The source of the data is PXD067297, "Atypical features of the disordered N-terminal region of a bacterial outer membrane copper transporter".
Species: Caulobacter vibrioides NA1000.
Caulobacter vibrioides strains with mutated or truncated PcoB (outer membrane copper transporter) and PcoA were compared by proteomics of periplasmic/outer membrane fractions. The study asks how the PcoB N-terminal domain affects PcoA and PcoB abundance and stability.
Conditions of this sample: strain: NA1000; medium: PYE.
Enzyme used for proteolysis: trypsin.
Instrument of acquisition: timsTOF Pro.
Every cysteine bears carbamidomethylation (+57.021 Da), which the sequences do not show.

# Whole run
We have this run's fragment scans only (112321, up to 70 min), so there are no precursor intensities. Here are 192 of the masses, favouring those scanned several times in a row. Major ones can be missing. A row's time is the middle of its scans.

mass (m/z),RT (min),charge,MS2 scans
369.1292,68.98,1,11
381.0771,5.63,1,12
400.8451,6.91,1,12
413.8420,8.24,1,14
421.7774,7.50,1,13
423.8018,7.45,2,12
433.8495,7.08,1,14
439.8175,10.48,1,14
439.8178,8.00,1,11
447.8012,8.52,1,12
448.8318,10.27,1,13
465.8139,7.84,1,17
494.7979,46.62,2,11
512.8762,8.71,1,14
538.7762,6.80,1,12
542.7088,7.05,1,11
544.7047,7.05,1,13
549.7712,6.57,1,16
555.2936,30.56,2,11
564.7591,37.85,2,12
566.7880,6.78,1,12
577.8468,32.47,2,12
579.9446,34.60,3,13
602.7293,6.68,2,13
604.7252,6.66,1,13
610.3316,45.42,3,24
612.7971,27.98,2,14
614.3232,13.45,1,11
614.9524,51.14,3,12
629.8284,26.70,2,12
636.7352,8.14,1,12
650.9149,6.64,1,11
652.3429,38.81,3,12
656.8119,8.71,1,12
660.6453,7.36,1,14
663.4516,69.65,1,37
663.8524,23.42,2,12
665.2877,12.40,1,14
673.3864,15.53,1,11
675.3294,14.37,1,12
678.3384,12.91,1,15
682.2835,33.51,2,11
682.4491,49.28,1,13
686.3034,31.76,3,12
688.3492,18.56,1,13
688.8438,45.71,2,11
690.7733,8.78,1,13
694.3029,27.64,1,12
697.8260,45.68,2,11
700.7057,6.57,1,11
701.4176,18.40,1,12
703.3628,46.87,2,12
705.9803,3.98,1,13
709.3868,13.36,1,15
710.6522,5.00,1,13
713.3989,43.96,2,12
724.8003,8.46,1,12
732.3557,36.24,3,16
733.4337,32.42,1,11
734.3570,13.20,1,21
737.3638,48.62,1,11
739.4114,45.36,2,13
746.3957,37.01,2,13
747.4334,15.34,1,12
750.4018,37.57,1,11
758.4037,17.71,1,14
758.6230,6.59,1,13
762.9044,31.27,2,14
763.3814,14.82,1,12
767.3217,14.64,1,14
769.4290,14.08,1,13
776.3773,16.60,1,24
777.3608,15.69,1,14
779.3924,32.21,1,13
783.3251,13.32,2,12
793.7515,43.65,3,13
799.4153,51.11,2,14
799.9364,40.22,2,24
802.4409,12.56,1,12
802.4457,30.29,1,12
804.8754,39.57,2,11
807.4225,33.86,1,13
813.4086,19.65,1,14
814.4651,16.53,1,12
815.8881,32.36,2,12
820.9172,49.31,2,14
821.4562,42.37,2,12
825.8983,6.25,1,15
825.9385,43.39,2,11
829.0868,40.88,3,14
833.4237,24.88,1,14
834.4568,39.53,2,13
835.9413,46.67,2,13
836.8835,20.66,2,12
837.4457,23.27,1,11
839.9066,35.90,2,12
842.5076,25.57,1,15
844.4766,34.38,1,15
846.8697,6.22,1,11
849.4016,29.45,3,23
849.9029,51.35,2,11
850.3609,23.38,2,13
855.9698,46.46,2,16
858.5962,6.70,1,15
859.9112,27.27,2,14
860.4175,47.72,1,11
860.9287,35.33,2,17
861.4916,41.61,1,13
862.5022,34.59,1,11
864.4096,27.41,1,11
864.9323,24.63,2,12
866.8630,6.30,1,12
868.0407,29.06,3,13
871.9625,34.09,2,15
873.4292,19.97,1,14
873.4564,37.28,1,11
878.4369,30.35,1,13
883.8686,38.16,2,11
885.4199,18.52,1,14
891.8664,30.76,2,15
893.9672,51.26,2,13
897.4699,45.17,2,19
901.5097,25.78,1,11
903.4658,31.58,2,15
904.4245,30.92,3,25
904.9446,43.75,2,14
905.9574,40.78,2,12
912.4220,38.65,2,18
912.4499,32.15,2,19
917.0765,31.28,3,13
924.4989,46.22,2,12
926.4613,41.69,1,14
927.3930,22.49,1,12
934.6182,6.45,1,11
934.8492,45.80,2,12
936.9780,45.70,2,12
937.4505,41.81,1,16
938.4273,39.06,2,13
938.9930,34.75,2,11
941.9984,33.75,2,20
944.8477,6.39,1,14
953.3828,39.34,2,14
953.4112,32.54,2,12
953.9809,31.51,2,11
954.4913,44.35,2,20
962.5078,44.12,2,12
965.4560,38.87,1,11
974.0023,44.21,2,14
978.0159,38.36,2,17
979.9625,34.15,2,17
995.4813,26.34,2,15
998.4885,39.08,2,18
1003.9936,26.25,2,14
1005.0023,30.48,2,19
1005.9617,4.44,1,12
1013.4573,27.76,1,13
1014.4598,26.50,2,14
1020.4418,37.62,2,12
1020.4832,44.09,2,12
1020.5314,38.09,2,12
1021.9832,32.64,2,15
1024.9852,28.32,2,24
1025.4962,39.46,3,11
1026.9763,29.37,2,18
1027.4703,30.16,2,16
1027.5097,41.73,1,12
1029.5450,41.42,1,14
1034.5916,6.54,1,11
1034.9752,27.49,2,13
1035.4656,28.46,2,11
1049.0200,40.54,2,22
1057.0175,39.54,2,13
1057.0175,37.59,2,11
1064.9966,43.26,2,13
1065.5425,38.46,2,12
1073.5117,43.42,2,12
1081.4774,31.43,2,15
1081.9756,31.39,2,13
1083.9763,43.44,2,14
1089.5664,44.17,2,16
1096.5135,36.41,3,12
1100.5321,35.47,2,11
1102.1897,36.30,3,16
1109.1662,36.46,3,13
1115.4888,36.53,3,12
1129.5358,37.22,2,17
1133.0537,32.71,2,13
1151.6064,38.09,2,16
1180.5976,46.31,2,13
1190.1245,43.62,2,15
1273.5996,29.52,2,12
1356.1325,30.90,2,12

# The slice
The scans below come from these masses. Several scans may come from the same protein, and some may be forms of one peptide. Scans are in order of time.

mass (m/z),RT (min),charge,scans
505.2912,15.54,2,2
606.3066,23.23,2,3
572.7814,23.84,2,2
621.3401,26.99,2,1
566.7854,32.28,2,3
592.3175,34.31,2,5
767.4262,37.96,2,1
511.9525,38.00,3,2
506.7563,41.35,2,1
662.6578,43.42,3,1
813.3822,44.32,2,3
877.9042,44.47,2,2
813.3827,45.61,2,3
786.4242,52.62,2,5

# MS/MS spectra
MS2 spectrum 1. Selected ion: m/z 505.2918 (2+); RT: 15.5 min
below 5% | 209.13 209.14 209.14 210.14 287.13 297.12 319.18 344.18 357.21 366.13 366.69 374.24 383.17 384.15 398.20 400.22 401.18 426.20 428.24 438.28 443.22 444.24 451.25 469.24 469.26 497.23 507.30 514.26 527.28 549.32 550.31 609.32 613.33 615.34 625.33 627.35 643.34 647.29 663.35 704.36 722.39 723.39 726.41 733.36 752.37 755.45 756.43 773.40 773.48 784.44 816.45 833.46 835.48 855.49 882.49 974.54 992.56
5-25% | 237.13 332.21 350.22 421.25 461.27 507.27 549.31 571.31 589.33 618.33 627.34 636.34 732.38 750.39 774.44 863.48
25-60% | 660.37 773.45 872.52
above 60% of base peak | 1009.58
Best candidate: HVIAQSNIK 99%
Source protein: DNA-directed RNA polymerase subunit beta (rpoB, B8GZW7)
Matched peaks: 374.24 is y3 | 461.27 is y4 | 589.33 is y5 | 660.37 is y6 | 773.45 is y7 | 872.52 is y8 | 237.13 is b2 | 350.22 is b3 | 421.25 is b4 | 549.31 is b5 | 636.34 is b6 | 750.39 is b7 | 863.48 is b8 | 357.21 is y3-NH3 | 444.24 is y4-NH3 | 643.34 is y6-NH3 | 756.43 is y7-NH3 | 855.49 is y8-NH3 | 428.24 is y8-NH3++ | 332.21 is b3-H2O | 618.33 is b6-H2O | 732.38 is b7-H2O | 733.36 is b7-NH3 | 366.69 is b7-H2O++ | 209.14 is a2 | 722.39 is a7 | 835.48 is a8 | 1009.58 is precursor | 287.13 is int. AQS | 401.18 is int. AQSN

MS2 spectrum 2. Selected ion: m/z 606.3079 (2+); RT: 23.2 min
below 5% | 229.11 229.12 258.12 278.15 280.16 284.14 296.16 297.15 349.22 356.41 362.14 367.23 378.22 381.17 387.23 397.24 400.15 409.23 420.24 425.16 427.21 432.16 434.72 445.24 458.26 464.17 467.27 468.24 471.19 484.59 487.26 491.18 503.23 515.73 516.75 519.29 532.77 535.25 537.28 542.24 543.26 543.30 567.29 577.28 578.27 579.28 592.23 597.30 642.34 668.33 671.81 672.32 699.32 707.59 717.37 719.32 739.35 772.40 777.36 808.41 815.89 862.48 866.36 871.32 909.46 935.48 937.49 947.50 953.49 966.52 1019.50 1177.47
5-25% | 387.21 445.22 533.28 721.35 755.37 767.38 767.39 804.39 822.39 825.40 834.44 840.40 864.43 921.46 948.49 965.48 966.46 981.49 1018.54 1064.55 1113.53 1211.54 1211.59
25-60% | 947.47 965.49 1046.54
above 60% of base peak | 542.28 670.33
Best candidate: VMRPGEPPTVE 99%
Source protein: DNA-directed RNA polymerase subunit beta (rpoB, B8GZW7)
Matched peaks: 445.22 is y4 | 542.28 is y5 | 825.40 is y8 | 981.49 is y9 | 387.21 is b3 | 670.33 is b6 | 767.39 is b7 | 864.43 is b8 | 965.49 is b9 | 1064.55 is b10 | 532.77 is b10++ | 229.12 is y2-H2O | 427.21 is y4-H2O | 947.47 is b9-H2O | 1046.54 is b10-H2O | 642.34 is a6 | 937.49 is a9 | 597.30 is precursor-H2O++ | 278.15 is int. PPT-H2O | 296.16 is int. PPT | 579.28 is int. PGEPPT

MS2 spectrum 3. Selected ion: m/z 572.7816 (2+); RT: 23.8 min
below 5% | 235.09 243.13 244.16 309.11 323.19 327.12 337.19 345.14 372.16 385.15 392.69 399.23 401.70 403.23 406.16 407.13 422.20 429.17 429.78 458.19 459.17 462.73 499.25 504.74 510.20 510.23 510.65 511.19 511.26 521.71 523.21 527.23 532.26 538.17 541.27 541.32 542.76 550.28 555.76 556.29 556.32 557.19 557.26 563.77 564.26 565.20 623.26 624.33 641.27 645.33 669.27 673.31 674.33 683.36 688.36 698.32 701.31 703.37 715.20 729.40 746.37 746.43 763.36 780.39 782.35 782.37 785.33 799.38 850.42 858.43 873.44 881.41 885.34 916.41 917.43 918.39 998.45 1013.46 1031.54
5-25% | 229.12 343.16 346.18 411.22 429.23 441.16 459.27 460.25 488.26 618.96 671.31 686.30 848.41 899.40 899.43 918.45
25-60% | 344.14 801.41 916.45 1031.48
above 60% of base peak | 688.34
Best candidate: IDDIDNLGNR 99%
Source protein: DNA-directed RNA polymerase subunit beta (rpoB, B8GZW7)
Matched peaks: 346.18 is y3 | 459.27 is y4 | 688.34 is y6 | 801.41 is y7 | 916.45 is y8 | 1031.48 is y9 | 229.12 is b2 | 344.14 is b3 | 686.30 is b6 | 799.38 is b7 | 556.29 is y5-NH3 | 671.31 is y6-NH3 | 899.43 is y8-NH3 | 1013.46 is y9-H2O | 669.27 is b6-NH3 | 782.35 is b7-NH3 | 563.77 is precursor-H2O++ | 564.26 is precursor-NH3++ | 458.19 is int. DIDN | 459.17 is int. DDID

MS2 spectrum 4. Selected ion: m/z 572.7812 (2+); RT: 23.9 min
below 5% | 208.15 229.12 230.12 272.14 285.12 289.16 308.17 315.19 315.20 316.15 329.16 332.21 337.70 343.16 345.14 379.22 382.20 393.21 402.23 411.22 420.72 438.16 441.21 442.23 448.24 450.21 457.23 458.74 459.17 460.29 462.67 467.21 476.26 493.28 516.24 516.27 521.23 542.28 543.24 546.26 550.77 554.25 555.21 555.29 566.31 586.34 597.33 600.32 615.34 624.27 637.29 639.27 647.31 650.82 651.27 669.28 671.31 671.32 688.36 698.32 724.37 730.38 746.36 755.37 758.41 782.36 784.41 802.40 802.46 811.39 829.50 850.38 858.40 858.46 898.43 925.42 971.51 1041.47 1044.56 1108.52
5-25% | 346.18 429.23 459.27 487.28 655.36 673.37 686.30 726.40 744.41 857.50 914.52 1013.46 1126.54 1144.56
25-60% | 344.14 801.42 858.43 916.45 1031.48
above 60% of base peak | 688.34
Same precursor as scan 3 and at about the same time. Recurring here: that scan's b3, b6, y3, y4, y6, y7, y8 and y9.
Best candidate: IDDIDNLGNR 99%
Source protein: DNA-directed RNA polymerase subunit beta (rpoB, B8GZW7)
Matched peaks: 289.16 is y2 | 346.18 is y3 | 459.27 is y4 | 688.34 is y6 | 801.42 is y7 | 916.45 is y8 | 1031.48 is y9 | 516.24 is y9++ | 229.12 is b2 | 344.14 is b3 | 457.23 is b4 | 686.30 is b6 | 272.14 is y2-NH3 | 329.16 is y3-NH3 | 442.23 is y4-NH3 | 671.31 is y6-NH3 | 898.43 is y8-H2O | 450.21 is y8-NH3++ | 1013.46 is y9-H2O | 554.25 is b5-H2O | 669.28 is b6-NH3 | 782.36 is b7-NH3 | 316.15 is a3 | 429.23 is a4 | 343.16 is int. IDN | 459.17 is int. DDID

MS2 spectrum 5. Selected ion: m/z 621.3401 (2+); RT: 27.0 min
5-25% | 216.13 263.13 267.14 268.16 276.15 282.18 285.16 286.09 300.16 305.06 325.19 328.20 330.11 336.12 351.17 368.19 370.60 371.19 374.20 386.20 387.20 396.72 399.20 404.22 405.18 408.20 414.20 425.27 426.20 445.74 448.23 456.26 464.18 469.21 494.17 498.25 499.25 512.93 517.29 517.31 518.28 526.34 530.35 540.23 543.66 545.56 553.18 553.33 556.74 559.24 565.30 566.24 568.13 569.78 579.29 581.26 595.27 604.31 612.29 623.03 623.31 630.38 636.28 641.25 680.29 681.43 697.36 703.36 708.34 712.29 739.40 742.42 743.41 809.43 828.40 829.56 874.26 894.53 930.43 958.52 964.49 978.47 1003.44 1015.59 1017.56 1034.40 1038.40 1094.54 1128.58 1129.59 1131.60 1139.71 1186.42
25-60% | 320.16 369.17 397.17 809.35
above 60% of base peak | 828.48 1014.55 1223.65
Best candidate: INGEPTLLQKE 99%
Source protein: DNA-directed RNA polymerase subunit beta (rpoB, B8GZW7)
Matched peaks: 276.15 is y2 | 404.22 is y3 | 517.29 is y4 | 630.38 is y5 | 828.48 is y7 | 1014.55 is y9 | 1128.58 is y10 | 414.20 is b4 | 612.29 is b6 | 386.20 is y3-H2O | 267.14 is b3-H2O | 397.17 is b4-NH3 | 595.27 is b6-NH3 | 425.27 is int. PTLL | 553.33 is int. PTLLQ | 681.43 is int. PTLLQK | 1129.59 is y10 isotope

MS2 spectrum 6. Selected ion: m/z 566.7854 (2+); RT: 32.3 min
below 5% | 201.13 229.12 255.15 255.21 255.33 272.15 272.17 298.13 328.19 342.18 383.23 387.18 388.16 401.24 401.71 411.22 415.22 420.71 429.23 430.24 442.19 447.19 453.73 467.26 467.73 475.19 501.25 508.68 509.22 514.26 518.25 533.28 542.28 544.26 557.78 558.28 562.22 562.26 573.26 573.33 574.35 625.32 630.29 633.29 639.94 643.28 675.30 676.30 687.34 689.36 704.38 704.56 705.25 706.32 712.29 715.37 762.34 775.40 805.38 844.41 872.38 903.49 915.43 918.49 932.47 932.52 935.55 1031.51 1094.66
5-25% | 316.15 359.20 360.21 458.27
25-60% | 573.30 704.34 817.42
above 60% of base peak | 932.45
Best candidate: TVDLMDVSPR 99%
Source protein: DNA-directed RNA polymerase subunit beta (rpoB, B8GZW7)
Matched peaks: 272.17 is y2 | 359.20 is y3 | 458.27 is y4 | 573.30 is y5 | 704.34 is y6 | 817.42 is y7 | 932.45 is y8 | 1031.51 is y9 | 316.15 is b3 | 429.23 is b4 | 675.30 is b6 | 255.15 is y2-NH3 | 342.18 is y3-NH3 | 915.43 is y8-NH3 | 411.22 is b4-H2O | 401.24 is a4 | 557.78 is precursor-H2O++ | 558.28 is precursor-NH3++ | 229.12 is int. DL | 328.19 is int. VDL

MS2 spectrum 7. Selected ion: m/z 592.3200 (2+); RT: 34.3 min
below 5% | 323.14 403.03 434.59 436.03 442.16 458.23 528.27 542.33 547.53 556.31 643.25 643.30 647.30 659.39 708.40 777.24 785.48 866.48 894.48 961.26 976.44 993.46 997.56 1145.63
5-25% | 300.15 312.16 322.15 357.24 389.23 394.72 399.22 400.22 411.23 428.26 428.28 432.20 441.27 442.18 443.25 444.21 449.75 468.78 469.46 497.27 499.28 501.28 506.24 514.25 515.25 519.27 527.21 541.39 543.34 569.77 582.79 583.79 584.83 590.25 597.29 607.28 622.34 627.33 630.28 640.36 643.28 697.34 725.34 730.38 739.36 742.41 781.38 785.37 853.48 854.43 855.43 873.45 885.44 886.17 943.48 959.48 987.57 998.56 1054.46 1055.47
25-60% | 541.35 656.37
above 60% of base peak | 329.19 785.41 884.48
Best candidate: GEIVEDLVPGR 99%
Source protein: DNA-directed RNA polymerase subunit beta (rpoB, B8GZW7)
Matched peaks: 329.19 is y3 | 428.26 is y4 | 541.35 is y5 | 656.37 is y6 | 785.41 is y7 | 884.48 is y8 | 997.56 is y9 | 499.28 is y9++ | 300.15 is b3 | 399.22 is b4 | 528.27 is b5 | 643.28 is b6 | 855.43 is b8 | 312.16 is y3-NH3 | 411.23 is y4-NH3 | 866.48 is y8-H2O

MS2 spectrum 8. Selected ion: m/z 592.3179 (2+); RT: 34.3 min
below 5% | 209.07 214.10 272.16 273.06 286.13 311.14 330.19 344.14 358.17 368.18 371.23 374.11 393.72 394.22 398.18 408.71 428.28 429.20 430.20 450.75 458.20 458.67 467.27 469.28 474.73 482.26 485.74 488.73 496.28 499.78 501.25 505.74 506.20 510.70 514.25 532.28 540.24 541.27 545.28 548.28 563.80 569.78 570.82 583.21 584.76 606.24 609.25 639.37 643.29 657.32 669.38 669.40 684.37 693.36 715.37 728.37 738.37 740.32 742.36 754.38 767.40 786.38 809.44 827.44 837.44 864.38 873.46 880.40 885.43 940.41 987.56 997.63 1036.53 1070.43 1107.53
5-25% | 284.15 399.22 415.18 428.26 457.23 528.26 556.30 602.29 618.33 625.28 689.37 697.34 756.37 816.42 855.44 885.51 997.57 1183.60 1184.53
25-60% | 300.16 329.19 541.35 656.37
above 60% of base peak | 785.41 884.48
The same precursor as scan 7 and at about the same time. Shared peaks include that scan's b8, y3, y4, y5, y6, y7, y8 and y9.
Best candidate: GEIVEDLVPGR 99%
Source protein: DNA-directed RNA polymerase subunit beta (rpoB, B8GZW7)
Matched peaks: 329.19 is y3 | 428.26 is y4 | 541.35 is y5 | 656.37 is y6 | 785.41 is y7 | 884.48 is y8 | 997.57 is y9 | 563.80 is y10++ | 300.16 is b3 | 399.22 is b4 | 528.26 is b5 | 643.29 is b6 | 756.37 is b7 | 855.44 is b8 | 767.40 is y7-H2O | 625.28 is b6-H2O | 738.37 is b7-H2O | 837.44 is b8-H2O | 272.16 is a3 | 827.44 is a8 | 344.14 is int. VED | 457.23 is int. IVED

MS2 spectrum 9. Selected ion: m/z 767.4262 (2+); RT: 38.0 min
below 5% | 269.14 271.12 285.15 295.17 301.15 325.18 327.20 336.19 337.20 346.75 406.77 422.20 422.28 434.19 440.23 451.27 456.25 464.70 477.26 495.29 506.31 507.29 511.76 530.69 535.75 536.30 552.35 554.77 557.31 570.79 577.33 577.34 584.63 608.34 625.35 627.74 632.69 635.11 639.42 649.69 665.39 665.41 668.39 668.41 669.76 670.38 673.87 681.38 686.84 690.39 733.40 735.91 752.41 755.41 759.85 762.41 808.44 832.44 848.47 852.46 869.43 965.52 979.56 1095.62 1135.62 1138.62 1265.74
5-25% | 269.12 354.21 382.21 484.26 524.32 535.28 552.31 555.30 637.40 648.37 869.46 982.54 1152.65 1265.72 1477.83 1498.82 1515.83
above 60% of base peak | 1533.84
Best candidate: GPNIGLINSLATHAR 99%
Source protein: DNA-directed RNA polymerase subunit beta (rpoB, B8GZW7)
Matched peaks: 484.26 is y4 | 555.30 is y5 | 668.39 is y6 | 755.41 is y7 | 869.46 is y8 | 982.54 is y9 | 1095.62 is y10 | 1152.65 is y11 | 1265.74 is y12 | 690.39 is y13++ | 269.12 is b3 | 382.21 is b4 | 552.31 is b6 | 665.41 is b7 | 979.56 is b10 | 965.52 is y9-NH3 | 1135.62 is y11-NH3 | 681.38 is y13-H2O++ | 422.20 is b5-NH3 | 535.28 is b6-NH3 | 648.37 is b7-NH3 | 762.41 is b8-NH3 | 848.47 is b9-H2O | 354.21 is a4 | 524.32 is a6 | 637.40 is a7 | 1533.84 is precursor | 325.18 is int. PNI | 495.29 is int. PNIGL

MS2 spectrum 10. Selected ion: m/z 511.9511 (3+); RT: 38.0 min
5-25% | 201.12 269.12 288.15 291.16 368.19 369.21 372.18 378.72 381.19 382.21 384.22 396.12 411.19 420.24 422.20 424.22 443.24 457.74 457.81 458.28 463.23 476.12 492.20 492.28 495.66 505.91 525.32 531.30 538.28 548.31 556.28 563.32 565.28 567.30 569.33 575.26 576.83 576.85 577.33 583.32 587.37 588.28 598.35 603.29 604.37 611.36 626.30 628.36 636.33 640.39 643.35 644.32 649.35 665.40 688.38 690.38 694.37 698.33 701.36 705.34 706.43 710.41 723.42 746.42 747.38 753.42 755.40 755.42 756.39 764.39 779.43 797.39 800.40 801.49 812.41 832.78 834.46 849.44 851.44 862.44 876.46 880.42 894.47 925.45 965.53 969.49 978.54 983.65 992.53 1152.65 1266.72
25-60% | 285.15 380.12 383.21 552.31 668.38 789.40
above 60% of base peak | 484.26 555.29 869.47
Same neutral mass as scan 9, at another charge and at about the same time. Shared peaks include scan 9's b7, y4, y5, y6, y7, y8, y11 and y13++.
Best candidate: GPNIGLINSLATHAR 99%
Source protein: DNA-directed RNA polymerase subunit beta (rpoB, B8GZW7)
Matched peaks: 383.21 is y3 | 484.26 is y4 | 555.29 is y5 | 668.38 is y6 | 755.42 is y7 | 869.47 is y8 | 548.31 is y10++ | 1152.65 is y11 | 576.83 is y11++ | 690.38 is y13++ | 269.12 is b3 | 382.21 is b4 | 552.31 is b6 | 665.40 is b7 | 779.43 is b8 | 538.28 is y5-NH3 | 369.21 is y7-H2O++ | 851.44 is y8-H2O | 965.53 is y9-NH3 | 422.20 is b5-NH3 | 849.44 is b9-NH3 | 636.33 is b13-NH3++ | 285.15 is int. NIG | 381.19 is int. ATHA | 577.33 is y11++ isotope

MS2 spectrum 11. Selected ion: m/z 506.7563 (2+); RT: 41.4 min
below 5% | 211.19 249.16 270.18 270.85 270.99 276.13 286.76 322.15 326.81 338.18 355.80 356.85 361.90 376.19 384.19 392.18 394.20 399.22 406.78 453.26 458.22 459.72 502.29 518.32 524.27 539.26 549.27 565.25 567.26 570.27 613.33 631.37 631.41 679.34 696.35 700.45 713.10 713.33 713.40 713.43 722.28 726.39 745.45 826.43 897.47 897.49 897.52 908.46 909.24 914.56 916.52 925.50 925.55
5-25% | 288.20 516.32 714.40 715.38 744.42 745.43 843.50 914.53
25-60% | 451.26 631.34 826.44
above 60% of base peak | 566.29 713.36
Best candidate: DALFDIYR 99%
Source protein: DNA-directed RNA polymerase subunit beta (rpoB, B8GZW7)
Matched peaks: 338.18 is y2 | 451.26 is y3 | 566.29 is y4 | 713.36 is y5 | 826.44 is y6 | 549.27 is y4-NH3 | 392.18 is int. DIY

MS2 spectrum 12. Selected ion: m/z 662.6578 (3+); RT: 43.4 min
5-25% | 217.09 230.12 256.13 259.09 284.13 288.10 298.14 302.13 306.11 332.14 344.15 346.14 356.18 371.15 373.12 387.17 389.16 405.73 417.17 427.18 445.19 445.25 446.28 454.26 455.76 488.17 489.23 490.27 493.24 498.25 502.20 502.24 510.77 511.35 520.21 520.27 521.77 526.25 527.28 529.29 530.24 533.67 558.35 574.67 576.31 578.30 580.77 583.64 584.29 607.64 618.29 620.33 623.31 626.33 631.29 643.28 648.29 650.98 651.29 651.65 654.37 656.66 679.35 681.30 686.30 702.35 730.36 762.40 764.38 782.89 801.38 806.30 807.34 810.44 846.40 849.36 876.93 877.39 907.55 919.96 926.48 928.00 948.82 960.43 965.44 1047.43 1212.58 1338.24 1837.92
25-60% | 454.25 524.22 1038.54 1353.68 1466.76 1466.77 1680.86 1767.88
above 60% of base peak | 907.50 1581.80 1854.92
Best candidate: MSSVDIDTVMPHDLINAK 99%
Source protein: DNA-directed RNA polymerase subunit beta (rpoB, B8GZW7)
Matched peaks: 558.35 is y5 | 810.44 is y7 | 405.73 is y7++ | 907.50 is y8 | 454.25 is y8++ | 1038.54 is y9 | 1353.68 is y12 | 1466.77 is y13 | 1581.80 is y14 | 1680.86 is y15 | 1767.88 is y16 | 1854.92 is y17 | 306.11 is b3 | 520.21 is b5 | 849.36 is b8 | 445.25 is y8-H2O++ | 510.77 is y9-H2O++ | 782.89 is y14-NH3++ | 1837.92 is y17-NH3 | 288.10 is b3-H2O | 387.17 is b4-H2O | 502.20 is b5-H2O | 648.29 is b12-H2O++ | 656.66 is precursor-H2O+++ | 284.13 is int. SVD-H2O | 302.13 is int. SVD | 389.16 is int. SSVD | 445.19 is int. DIDT | 576.31 is int. PHDLI

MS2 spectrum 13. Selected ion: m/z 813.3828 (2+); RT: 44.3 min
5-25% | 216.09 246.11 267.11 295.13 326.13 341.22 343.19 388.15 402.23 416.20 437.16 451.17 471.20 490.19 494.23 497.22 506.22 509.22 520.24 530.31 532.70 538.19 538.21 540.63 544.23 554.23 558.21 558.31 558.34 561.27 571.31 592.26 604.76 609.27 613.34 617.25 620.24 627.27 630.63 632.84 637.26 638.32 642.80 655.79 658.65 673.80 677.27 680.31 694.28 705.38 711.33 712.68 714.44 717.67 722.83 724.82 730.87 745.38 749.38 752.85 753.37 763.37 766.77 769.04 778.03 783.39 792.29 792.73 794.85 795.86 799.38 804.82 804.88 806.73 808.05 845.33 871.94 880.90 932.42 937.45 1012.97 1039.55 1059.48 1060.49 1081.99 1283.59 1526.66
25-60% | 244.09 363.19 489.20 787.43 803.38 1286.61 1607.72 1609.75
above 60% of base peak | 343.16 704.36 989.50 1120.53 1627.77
Best candidate: QDVYMGDIPLMTDK 99%
Source protein: DNA-directed RNA polymerase subunit beta (rpoB, B8GZW7)
Matched peaks: 363.19 is y3 | 494.23 is y4 | 704.36 is y6 | 989.50 is y9 | 1120.53 is y10 | 1283.59 is y11 | 244.09 is b2 | 343.16 is b3 | 506.22 is b4 | 637.26 is b5 | 694.28 is b6 | 326.13 is b3-NH3 | 489.20 is b4-NH3 | 620.24 is b5-NH3 | 677.27 is b6-NH3 | 792.29 is b7-NH3 | 216.09 is a2 | 609.27 is a5

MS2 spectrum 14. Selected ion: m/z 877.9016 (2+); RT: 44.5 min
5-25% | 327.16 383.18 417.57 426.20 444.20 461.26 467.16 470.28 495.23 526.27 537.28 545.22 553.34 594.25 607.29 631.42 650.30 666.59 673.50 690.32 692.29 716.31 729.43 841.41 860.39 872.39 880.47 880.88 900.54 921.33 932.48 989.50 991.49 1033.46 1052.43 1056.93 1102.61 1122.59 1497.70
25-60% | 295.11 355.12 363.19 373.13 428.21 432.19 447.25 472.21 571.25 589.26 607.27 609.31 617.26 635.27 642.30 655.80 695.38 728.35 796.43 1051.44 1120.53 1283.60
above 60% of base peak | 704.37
Relative to scan 13, the neutral mass is about 129.04 Da heavier. The peaks in common include that scan's y3, y6, y9, y10 and y11. Moved by the same mass: scan 13's b2 to 373.13 (b3 here), b3 to 472.21 (b4 here), b4 to 635.27 (b5 here).
Best candidate: EQDVYMGDIPLMTDK 99%
Source protein: DNA-directed RNA polymerase subunit beta (rpoB, B8GZW7)
Matched peaks: 363.19 is y3 | 704.37 is y6 | 932.48 is y8 | 989.50 is y9 | 1120.53 is y10 | 1283.60 is y11 | 642.30 is y11++ | 1497.70 is y13 | 373.13 is b3 | 472.21 is b4 | 635.27 is b5 | 1051.44 is b9 | 355.12 is b3-H2O | 617.26 is b5-H2O | 921.33 is b8-NH3 | 607.27 is a5 | 467.16 is int. YMGD

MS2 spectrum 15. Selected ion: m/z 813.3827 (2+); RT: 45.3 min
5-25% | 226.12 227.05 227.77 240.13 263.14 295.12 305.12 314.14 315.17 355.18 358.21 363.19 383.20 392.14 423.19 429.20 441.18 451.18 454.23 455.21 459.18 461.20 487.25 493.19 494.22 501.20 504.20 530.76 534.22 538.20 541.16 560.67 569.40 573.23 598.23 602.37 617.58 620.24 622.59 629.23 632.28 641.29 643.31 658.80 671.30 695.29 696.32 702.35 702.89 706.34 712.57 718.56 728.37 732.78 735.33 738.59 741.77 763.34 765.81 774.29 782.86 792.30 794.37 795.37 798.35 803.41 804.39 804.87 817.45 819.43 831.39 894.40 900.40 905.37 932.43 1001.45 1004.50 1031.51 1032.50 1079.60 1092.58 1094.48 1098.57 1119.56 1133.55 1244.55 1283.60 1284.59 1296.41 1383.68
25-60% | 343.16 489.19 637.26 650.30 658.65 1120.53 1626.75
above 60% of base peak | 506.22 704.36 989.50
Same precursor as scan 13. Recurring here: that scan's b4, b5, y3, y4, y6, y9, y10 and y11.
Best candidate: QDVYMGDIPLMTDK 99%
Source protein: DNA-directed RNA polymerase subunit beta (rpoB, B8GZW7)
Matched peaks: 363.19 is y3 | 494.22 is y4 | 704.36 is y6 | 817.45 is y7 | 989.50 is y9 | 1120.53 is y10 | 1283.60 is y11 | 343.16 is b3 | 506.22 is b4 | 637.26 is b5 | 489.19 is b4-NH3 | 620.24 is b5-NH3 | 905.37 is b8-NH3 | 1001.45 is b9-H2O | 315.17 is a3 | 804.39 is precursor-H2O++ | 804.87 is precursor-NH3++

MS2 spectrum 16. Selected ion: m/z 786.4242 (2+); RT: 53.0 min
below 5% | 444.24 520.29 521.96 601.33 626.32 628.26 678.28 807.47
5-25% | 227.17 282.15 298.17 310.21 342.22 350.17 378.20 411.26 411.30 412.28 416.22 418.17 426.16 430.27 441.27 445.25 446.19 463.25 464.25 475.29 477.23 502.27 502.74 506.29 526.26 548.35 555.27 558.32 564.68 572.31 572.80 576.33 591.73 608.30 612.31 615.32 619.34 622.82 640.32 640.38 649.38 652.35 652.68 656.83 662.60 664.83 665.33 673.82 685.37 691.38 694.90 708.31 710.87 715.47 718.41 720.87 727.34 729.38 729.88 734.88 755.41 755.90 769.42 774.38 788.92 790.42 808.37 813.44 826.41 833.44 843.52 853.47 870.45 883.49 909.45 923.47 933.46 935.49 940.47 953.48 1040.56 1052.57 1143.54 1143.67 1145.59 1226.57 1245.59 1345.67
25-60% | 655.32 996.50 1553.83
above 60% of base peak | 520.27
Best candidate: ILTTFYDVVPFEK 99%
Source protein: DNA-directed RNA polymerase subunit beta (rpoB, B8GZW7)
Matched peaks: 520.27 is y4 | 619.34 is y5 | 718.41 is y6 | 833.44 is y7 | 996.50 is y8 | 622.82 is y10++ | 1345.67 is y11 | 729.88 is y12++ | 227.17 is b2 | 576.33 is b5 | 953.48 is b8 | 1052.57 is b9 | 502.27 is y4-H2O | 601.33 is y5-H2O | 664.83 is y11-NH3++ | 720.87 is y12-H2O++ | 310.21 is b3-H2O | 411.26 is b4-H2O | 558.32 is b5-H2O | 935.49 is b8-H2O | 350.17 is int. TTF | 463.25 is int. LTTF | 665.33 is y11-NH3++ isotope

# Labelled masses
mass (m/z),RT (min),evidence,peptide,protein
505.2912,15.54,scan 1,HVIAQSNIK,rpoB
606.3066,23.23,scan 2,VMRPGEPPTVE,rpoB
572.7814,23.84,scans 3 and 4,IDDIDNLGNR,rpoB
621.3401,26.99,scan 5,INGEPTLLQKE,rpoB
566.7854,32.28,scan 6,TVDLMDVSPR,rpoB
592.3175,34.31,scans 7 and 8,GEIVEDLVPGR,rpoB
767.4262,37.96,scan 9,GPNIGLINSLATHAR,rpoB
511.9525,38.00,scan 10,GPNIGLINSLATHAR,rpoB
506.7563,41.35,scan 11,DALFDIYR,rpoB
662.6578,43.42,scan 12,MSSVDIDTVMPHDLINAK,rpoB
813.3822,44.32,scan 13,QDVYMGDIPLMTDK,rpoB
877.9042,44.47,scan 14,EQDVYMGDIPLMTDK,rpoB
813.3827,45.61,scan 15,QDVYMGDIPLMTDK,rpoB
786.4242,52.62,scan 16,ILTTFYDVVPFEK,rpoB

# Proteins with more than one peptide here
- Scans 1, 2, 3, 4, 5, 6, 7, 8, 9, 10, 11, 12, 13, 14, 15 and 16: 12 peptides of DNA-directed RNA polymerase subunit beta (rpoB, B8GZW7). These scans cover residues 125-139, 226-238, 369-387, 450-459, 487-504, 574-588, 622-630 and 634-665 of its 1356 residues.